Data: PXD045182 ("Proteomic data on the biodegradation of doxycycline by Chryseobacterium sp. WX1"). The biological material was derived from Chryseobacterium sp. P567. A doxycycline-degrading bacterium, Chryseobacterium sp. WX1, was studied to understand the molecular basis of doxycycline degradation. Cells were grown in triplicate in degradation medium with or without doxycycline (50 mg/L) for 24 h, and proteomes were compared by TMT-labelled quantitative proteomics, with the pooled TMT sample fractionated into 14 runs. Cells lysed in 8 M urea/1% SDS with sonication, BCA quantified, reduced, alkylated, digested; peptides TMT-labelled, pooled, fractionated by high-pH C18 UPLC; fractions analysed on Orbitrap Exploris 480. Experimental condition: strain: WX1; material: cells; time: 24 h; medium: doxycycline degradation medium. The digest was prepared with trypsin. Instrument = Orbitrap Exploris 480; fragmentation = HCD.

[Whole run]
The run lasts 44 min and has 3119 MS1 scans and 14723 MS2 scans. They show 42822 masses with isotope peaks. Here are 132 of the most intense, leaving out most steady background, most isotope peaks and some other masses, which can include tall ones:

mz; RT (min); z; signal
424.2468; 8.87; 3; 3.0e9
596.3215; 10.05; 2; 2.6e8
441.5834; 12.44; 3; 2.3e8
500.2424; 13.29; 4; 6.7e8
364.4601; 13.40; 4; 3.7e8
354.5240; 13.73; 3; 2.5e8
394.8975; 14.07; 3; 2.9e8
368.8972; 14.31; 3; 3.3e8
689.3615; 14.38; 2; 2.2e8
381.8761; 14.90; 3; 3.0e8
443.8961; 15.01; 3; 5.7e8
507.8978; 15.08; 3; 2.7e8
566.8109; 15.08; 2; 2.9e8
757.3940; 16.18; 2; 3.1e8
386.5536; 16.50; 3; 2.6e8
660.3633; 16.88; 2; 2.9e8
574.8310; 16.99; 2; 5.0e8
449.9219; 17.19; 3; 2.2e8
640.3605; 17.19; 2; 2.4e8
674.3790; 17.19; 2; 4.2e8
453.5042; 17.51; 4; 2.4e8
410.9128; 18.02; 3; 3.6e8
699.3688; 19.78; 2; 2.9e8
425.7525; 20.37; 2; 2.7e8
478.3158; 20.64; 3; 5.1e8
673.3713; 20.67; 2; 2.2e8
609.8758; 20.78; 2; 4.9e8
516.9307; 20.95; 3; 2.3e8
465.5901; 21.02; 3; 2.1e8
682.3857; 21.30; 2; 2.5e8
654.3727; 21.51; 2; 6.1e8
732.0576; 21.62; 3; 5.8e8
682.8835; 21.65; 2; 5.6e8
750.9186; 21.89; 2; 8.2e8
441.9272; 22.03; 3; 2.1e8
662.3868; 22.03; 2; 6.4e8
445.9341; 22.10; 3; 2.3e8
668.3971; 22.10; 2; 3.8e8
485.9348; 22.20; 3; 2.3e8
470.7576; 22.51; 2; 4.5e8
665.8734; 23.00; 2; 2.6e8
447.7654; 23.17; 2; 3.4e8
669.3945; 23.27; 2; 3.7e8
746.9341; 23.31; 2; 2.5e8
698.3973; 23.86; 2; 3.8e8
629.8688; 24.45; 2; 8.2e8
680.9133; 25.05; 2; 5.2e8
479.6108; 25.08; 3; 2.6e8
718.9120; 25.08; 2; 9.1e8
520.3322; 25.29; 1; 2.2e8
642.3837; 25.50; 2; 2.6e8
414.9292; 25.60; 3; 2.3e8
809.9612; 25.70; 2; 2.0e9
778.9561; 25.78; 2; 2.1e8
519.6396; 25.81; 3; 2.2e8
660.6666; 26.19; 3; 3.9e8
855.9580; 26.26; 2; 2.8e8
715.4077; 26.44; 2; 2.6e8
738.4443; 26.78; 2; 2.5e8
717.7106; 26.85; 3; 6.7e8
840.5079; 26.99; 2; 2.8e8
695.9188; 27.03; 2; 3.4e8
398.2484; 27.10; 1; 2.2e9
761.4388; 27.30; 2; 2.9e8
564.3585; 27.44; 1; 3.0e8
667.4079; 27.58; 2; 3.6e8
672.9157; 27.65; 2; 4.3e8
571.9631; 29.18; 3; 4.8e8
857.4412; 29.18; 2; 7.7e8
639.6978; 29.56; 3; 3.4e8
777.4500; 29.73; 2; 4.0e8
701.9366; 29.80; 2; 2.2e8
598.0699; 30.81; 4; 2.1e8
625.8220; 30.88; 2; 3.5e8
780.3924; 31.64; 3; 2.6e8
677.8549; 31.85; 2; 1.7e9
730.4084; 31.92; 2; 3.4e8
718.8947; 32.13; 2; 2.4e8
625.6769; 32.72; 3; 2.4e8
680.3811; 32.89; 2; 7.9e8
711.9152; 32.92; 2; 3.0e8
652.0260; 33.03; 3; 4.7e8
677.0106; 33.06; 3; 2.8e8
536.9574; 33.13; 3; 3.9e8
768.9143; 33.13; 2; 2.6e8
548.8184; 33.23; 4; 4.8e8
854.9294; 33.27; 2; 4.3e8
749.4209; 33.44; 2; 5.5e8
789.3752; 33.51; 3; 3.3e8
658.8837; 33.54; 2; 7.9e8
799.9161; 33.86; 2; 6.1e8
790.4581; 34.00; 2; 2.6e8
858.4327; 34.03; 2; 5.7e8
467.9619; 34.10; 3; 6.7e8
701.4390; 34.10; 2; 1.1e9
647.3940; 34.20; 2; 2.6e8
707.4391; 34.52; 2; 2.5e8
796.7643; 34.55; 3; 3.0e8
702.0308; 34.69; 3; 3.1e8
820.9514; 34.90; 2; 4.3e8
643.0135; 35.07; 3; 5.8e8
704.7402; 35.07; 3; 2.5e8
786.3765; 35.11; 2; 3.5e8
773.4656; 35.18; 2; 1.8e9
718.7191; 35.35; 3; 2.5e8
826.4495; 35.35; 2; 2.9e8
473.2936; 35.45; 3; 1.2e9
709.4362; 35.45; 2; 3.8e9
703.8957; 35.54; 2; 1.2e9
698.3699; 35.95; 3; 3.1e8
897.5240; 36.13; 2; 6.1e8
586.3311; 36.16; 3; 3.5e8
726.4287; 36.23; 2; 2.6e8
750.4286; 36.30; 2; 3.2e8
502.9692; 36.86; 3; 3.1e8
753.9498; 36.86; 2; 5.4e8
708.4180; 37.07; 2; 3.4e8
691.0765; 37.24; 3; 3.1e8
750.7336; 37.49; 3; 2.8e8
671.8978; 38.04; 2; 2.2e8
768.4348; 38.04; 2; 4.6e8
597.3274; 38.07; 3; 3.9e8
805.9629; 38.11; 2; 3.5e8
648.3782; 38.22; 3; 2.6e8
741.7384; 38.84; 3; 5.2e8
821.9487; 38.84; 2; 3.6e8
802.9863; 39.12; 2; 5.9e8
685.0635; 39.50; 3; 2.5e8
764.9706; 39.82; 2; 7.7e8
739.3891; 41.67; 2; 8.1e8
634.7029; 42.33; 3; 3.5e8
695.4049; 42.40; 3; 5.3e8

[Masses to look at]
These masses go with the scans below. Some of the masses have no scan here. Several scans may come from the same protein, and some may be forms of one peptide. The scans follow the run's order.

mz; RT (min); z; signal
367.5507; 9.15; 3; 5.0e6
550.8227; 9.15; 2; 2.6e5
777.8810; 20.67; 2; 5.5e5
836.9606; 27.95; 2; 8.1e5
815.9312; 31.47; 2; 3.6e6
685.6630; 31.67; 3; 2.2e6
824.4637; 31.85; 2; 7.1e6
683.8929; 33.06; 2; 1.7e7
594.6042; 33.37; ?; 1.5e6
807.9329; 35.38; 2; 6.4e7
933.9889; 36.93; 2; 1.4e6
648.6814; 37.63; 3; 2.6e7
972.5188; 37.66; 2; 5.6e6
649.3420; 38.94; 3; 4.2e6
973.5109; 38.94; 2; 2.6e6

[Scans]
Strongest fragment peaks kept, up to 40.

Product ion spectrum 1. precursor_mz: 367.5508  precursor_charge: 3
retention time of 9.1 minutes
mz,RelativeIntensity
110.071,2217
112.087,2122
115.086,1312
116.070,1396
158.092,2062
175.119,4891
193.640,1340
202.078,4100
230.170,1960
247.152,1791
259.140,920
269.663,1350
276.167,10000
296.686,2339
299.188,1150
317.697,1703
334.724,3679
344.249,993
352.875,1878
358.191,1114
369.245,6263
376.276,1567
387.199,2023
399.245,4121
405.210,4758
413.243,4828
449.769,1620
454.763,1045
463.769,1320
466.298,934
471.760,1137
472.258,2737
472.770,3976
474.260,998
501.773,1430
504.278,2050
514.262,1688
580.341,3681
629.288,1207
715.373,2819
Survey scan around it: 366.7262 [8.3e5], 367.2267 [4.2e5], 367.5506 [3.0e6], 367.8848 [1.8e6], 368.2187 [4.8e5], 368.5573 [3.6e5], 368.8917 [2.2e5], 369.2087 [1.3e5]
Putative peptide: (+229.16)-RPNVETR
Certainty: confident
Peak annotations: 112.087 immonium R-17 | 158.092 y1-17 | 175.119 y1 | 193.640 b1^2 | 230.170 tag ion | 259.140 y2-17 | 276.167 y2 | 299.188 b3^2 | 358.191 y6^2 | 387.199 y3-18 | 405.210 y3 | 413.243 b5^2 | 454.763 b6-18^2 | 463.769 b6^2 | 466.298 b2-17 | 504.278 y4 | 580.341 b3-17 | 715.373 y6

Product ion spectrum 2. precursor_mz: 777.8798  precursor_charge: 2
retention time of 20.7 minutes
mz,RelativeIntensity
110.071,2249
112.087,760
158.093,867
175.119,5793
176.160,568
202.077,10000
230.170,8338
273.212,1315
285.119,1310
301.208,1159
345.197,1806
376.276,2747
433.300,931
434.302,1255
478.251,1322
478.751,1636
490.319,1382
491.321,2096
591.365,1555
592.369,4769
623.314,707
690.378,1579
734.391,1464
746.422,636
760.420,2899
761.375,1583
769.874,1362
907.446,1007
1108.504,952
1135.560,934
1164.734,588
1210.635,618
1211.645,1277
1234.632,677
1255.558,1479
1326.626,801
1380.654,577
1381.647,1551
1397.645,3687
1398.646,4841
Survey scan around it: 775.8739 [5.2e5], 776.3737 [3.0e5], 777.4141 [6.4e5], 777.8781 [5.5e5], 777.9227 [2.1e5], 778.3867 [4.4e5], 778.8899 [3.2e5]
Putative peptide: (+229.16)-AFNQHQFYDR
Certainty: possible
Peak annotations: 110.071 immonium H | 112.087 immonium R-17 | 158.093 y1-17 | 175.119 y1 | 230.170 tag ion | 273.212 a1 | 301.208 b1 | 478.251 b6^2 | 690.378 b4 | 1380.654 b9

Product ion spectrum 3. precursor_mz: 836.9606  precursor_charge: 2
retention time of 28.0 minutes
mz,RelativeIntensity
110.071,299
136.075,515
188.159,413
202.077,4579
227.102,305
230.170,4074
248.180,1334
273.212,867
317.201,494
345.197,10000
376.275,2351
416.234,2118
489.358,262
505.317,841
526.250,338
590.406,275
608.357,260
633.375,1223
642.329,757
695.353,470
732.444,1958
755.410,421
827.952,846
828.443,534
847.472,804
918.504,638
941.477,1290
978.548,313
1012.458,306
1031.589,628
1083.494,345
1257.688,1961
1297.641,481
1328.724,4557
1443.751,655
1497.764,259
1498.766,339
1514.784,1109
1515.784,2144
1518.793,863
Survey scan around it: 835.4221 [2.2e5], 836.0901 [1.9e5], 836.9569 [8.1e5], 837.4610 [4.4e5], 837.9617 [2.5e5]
Putative peptide: (+229.16)-N(+0.98)APELADVQEK(+229.16)
Certainty: confident
Peak annotations: 227.102 internal PE | 230.170 tag ion | 317.201 a1 | 345.197 b1 | 376.275 y1 | 416.234 b2 | 505.317 y2 | 526.250 internal PELAD | 633.375 y3 | 642.329 b4 | 732.444 y4 | 755.410 b5 | 827.952 precursor-18^2 | 828.443 precursor-17^2 | 847.472 y5 | 918.504 y6 | 941.477 b7 | 1031.589 y7 | 1257.688 y9 | 1297.641 b10 | 1328.724 y10

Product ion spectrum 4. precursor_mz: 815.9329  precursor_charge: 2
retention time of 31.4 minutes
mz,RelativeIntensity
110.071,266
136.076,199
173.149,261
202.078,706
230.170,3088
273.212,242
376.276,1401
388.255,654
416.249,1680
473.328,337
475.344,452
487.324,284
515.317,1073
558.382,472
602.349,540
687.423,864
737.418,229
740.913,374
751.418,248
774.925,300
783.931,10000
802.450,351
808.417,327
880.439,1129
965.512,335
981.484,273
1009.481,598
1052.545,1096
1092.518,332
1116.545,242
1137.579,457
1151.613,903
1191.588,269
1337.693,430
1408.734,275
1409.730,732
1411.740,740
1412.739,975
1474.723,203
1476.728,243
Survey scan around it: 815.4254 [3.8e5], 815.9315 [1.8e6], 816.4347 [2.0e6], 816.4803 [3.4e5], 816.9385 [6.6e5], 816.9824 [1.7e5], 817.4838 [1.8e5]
Putative peptide: (+229.16)-WVSYDEM(+15.99)VK(+229.16)
Certainty: confident
Peak annotations: 136.076 immonium Y | 230.170 tag ion | 376.276 y1 | 388.255 a1 | 416.249 b1 | 475.344 y2 | 487.324 a2 | 515.317 b2 | 558.382 y3-64 | 602.349 b3 | 687.423 y4-64 | 751.418 y4 | 783.931 precursor-64^2 | 802.450 y5-64 | 880.439 b5 | 965.512 y6-64 | 981.484 a6 | 1009.481 b6 | 1052.545 y7-64 | 1092.518 b7-64 | 1116.545 y7 | 1151.613 y8-64 | 1191.588 b8-64

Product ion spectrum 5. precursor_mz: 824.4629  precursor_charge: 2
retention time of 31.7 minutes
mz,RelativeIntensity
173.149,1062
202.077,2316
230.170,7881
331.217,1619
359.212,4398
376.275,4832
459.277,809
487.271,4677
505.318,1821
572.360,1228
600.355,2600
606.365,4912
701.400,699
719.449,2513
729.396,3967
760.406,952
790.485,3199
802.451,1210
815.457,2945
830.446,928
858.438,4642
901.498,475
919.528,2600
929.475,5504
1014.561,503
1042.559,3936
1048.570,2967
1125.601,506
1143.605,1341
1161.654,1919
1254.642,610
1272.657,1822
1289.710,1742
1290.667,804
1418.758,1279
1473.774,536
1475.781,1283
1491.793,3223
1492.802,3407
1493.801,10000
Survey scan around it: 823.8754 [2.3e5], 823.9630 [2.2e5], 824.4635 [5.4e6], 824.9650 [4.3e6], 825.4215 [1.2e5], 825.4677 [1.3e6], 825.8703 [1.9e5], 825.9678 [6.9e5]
Putative peptide: (+229.16)-EQLEEAITEK(+229.16)
Certainty: confident
Peak annotations: 230.170 tag ion | 331.217 a1 | 359.212 b1 | 376.275 y1 | 459.277 a2 | 487.271 b2 | 505.318 y2 | 572.360 a3 | 600.355 b3 | 606.365 y3 | 701.400 a4 | 719.449 y4 | 729.396 b4 | 790.485 y5 | 815.457 precursor-18^2 | 830.446 a5 | 858.438 b5 | 919.528 y6 | 929.475 b6 | 1014.561 a7 | 1042.559 b7 | 1048.570 y7 | 1125.601 b8-18 | 1143.605 b8 | 1161.654 y8 | 1254.642 b9-18 | 1272.657 b9 | 1289.710 y9

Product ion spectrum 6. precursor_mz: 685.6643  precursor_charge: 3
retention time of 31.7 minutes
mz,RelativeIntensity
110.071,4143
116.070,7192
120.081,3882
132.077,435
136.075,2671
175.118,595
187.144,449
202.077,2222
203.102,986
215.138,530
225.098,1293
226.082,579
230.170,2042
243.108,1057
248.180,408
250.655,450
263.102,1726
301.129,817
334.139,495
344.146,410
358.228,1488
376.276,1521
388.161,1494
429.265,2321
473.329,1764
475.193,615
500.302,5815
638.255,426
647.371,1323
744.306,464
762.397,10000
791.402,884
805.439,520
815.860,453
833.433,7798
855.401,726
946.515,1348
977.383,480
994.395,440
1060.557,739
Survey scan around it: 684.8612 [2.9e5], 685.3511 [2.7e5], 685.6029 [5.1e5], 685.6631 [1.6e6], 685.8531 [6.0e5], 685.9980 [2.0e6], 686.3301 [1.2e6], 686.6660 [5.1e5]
Putative peptide: (+229.16)-QAAFDAINQNYSHYSP
Certainty: confident
Peak annotations: 110.071 immonium H | 116.070 y1 | 120.081 immonium F | 136.075 immonium Y | 203.102 y2 | 225.098 internal SH | 230.170 tag ion | 243.108 y4-18^2 | 263.102 internal FD | 301.129 internal HY | 334.139 internal AFD | 358.228 b1 | 388.161 internal YSH | 429.265 b2 | 475.193 internal SHYS | 500.302 b3 | 647.371 b4 | 762.397 b5 | 805.439 a6 | 833.433 b6 | 946.515 b7 | 1060.557 b8

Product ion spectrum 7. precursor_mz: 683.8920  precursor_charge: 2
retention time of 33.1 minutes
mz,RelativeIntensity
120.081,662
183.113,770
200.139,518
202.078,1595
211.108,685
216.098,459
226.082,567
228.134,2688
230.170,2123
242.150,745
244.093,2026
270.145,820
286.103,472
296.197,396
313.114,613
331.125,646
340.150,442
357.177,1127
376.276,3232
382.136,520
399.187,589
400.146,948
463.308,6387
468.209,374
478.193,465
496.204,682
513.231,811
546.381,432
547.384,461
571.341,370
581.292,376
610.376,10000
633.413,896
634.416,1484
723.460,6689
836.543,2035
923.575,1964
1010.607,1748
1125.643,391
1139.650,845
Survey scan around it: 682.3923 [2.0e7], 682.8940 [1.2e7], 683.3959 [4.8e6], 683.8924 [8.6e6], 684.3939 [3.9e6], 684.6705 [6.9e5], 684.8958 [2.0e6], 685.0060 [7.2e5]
Putative peptide: INESSLLFSK(+229.16)
Certainty: confident
Peak annotations: 120.081 immonium F | 200.139 a2 | 211.108 b2-17 | 216.098 internal NE-28 | 226.082 internal NE-18 | 228.134 b2 | 230.170 tag ion | 244.093 internal NE | 313.114 internal NES-18 | 331.125 internal NES | 340.150 b3-17 | 357.177 b3 | 376.276 y1 | 463.308 y2 | 513.231 b5-18 | 610.376 y3 | 723.460 y4 | 836.543 y5 | 923.575 y6 | 1010.607 y7 | 1139.650 y8

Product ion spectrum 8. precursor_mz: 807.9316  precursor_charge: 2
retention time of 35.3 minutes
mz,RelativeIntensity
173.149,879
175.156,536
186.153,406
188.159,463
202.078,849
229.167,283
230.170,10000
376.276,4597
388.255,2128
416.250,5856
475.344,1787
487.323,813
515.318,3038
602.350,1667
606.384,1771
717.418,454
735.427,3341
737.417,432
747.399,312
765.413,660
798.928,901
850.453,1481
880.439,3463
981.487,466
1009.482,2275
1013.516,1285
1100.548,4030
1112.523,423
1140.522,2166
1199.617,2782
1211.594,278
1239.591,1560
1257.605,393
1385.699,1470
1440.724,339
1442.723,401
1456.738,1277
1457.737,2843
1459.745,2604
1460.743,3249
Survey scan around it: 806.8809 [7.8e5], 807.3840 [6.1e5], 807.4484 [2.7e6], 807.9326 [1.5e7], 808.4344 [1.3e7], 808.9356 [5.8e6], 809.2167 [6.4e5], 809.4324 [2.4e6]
Compared with scan 4, this peptide measures about 16.00 Da lighter. The peaks in common include that scan's b1, b2, b3, b5, b6, y1 and y2. Moved by the same mass: scan 4's y4 to 735.427, y7 to 1100.548.
Putative peptide: (+229.16)-WVSYDEMVK(+229.16)
Certainty: confident
Peak annotations: 230.170 tag ion | 376.276 y1 | 388.255 a1 | 416.250 b1 | 475.344 y2 | 487.323 a2 | 515.318 b2 | 602.350 b3 | 606.384 y3 | 717.418 y4-18 | 735.427 y4 | 737.417 a4 | 747.399 b4-18 | 765.413 b4 | 798.928 precursor-18^2 | 850.453 y5 | 880.439 b5 | 981.487 a6 | 1009.482 b6 | 1013.516 y6 | 1100.548 y7 | 1112.523 a7 | 1140.522 b7 | 1199.617 y8 | 1211.594 a8 | 1239.591 b8

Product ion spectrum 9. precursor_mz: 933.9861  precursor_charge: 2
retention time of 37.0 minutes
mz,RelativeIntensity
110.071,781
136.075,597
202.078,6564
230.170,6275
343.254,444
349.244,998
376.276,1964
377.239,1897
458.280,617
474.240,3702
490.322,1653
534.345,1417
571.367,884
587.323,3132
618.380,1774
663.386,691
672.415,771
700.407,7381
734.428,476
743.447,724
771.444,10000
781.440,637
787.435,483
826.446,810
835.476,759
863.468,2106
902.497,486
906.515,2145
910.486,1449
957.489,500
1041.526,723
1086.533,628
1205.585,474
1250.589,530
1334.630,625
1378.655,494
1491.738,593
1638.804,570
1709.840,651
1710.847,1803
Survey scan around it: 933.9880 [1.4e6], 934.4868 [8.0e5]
Putative peptide: (+229.16)-FLQYEMYEGTK(+229.16)
Certainty: confident
Peak annotations: 136.075 immonium Y | 230.170 tag ion | 349.244 a1 | 376.276 y1 | 377.239 b1 | 490.322 b2 | 534.345 y3 | 618.380 b3 | 663.386 y4 | 781.440 b4 | 826.446 y5 | 910.486 b5 | 957.489 y6 | 1041.526 b6 | 1086.533 y7

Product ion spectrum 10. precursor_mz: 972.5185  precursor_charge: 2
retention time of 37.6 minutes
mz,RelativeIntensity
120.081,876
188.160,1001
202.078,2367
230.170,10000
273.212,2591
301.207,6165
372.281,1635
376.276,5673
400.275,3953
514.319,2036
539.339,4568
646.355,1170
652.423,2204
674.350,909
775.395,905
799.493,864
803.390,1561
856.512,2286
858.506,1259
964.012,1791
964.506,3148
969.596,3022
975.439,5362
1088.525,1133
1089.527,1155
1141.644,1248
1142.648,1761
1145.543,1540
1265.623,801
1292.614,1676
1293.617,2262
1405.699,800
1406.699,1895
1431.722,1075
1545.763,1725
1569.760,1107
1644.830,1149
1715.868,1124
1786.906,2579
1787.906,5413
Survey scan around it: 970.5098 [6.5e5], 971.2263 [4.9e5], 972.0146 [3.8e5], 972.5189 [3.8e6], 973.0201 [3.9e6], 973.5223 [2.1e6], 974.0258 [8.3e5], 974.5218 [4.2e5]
Putative peptide: (+229.16)-AVNC(+57.02)EGDLGFLYK(+229.16)
Certainty: confident
Peak annotations: 120.081 immonium F | 230.170 tag ion | 273.212 a1 | 301.207 b1 | 372.281 a2 | 376.276 y1 | 400.275 b2 | 514.319 b3 | 539.339 y2 | 646.355 a4 | 652.423 y3 | 674.350 b4 | 775.395 a5 | 799.493 y4 | 803.390 b5 | 856.512 y5 | 964.012 precursor-17^2 | 964.506 precursor-17^2 isotope | 969.596 y6 | 975.439 b7 | 1088.525 b8 | 1089.527 b8 isotope | 1141.644 y8 | 1142.648 y8 isotope | 1145.543 b9 | 1292.614 b10 | 1293.617 b10 isotope | 1405.699 b11

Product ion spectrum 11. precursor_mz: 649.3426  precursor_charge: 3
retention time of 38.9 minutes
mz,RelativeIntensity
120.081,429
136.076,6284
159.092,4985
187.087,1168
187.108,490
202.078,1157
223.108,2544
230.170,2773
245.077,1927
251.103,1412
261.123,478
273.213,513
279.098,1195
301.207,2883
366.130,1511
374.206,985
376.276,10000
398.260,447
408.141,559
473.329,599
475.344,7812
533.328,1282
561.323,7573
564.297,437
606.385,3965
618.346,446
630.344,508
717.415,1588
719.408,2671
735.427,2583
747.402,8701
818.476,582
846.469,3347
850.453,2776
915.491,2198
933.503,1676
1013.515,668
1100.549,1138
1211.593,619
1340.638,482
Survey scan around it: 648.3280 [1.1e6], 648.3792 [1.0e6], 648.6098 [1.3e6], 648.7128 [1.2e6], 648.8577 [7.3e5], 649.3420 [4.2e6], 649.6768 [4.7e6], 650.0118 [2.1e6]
Compared with scan 8, the neutral mass is about 331.16 Da heavier. Shared peaks include scan 8's y1, y2, y3, y4, y5, y6 and y7. Shifted by that mass: scan 8's b1 to 747.402 (b4 here), b2 to 846.469 (b5 here), b3 to 933.503 (b6 here), b5 to 1211.593 (b8 here), b6 to 1340.638 (b9 here).
Putative peptide: (+229.16)-APYWVSYDEMVK(+229.16)
Certainty: confident
Peak annotations: 136.076 immonium Y | 159.092 immonium W | 187.108 internal VS | 223.108 internal SY-28 | 230.170 tag ion | 245.077 internal DE | 251.103 internal SY | 261.123 internal PY | 273.213 a1 | 279.098 internal YD | 301.207 b1 | 366.130 internal SYD | 376.276 y1 | 398.260 b2 | 408.141 internal YDE | 475.344 y2 | 533.328 a3 | 561.323 b3 | 606.385 y3 | 717.415 y4-18 | 719.408 a4 | 735.427 y4 | 747.402 b4 | 818.476 a5 | 846.469 b5 | 850.453 y5 | 915.491 b6-18 | 933.503 b6 | 1013.515 y6 | 1100.549 y7 | 1211.593 b8 | 1340.638 b9

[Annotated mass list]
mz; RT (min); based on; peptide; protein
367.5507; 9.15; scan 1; (+229.16)-RPNVETR; Class I SAM-dependent RNA methyltransferase (A0AAD0YZI5)
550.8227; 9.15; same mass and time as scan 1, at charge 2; (+229.16)-RPNVETR; Class I SAM-dependent RNA methyltransferase (A0AAD0YZI5)
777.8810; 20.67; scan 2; (+229.16)-AFNQHQFYDR (only a guess); Class I SAM-dependent RNA methyltransferase (A0AAD0YZI5), if the peptide is right
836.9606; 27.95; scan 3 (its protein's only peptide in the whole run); (+229.16)-N(+0.98)APELADVQEK(+229.16); UDP-glucose 6-dehydrogenase (A0A411DQY8) (rests on one peptide)
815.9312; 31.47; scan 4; (+229.16)-WVSYDEM(+15.99)VK(+229.16); Aminotransferase (A0A411DT94)
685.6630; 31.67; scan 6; (+229.16)-QAAFDAINQNYSHYSP; Aminotransferase (A0A411DT94)
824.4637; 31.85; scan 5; (+229.16)-EQLEEAITEK(+229.16); Aminotransferase (A0A411DT94)
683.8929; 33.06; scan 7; INESSLLFSK(+229.16); metG
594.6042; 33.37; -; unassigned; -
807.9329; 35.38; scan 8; (+229.16)-WVSYDEMVK(+229.16); Aminotransferase (A0A411DT94)
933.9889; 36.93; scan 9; (+229.16)-FLQYEMYEGTK(+229.16); Class I SAM-dependent RNA methyltransferase (A0AAD0YZI5)
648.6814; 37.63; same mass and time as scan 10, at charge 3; (+229.16)-AVNC(+57.02)EGDLGFLYK(+229.16); Class I SAM-dependent RNA methyltransferase (A0AAD0YZI5)
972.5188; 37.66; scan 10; (+229.16)-AVNC(+57.02)EGDLGFLYK(+229.16); Class I SAM-dependent RNA methyltransferase (A0AAD0YZI5)
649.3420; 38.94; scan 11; (+229.16)-APYWVSYDEMVK(+229.16); Aminotransferase (A0A411DT94)
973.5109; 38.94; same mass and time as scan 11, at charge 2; (+229.16)-APYWVSYDEMVK(+229.16); Aminotransferase (A0A411DT94)

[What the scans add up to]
- Scans 1, 9 and 10: 3 peptides of Class I SAM-dependent RNA methyltransferase (EG352_21880, A0AAD0YZI5, Chryseobacterium indologenes). These scans cover residues 38-50, 131-137 and 369-379 of its 389 residues. Scan 2 may belong here too.
- Scans 4, 5, 6, 8 and 11: 4 peptides of Aminotransferase (EU348_21320, A0A411DT94, Chryseobacterium indologenes). These scans cover residues 51-66, 122-133 and 155-164 of its 397 residues.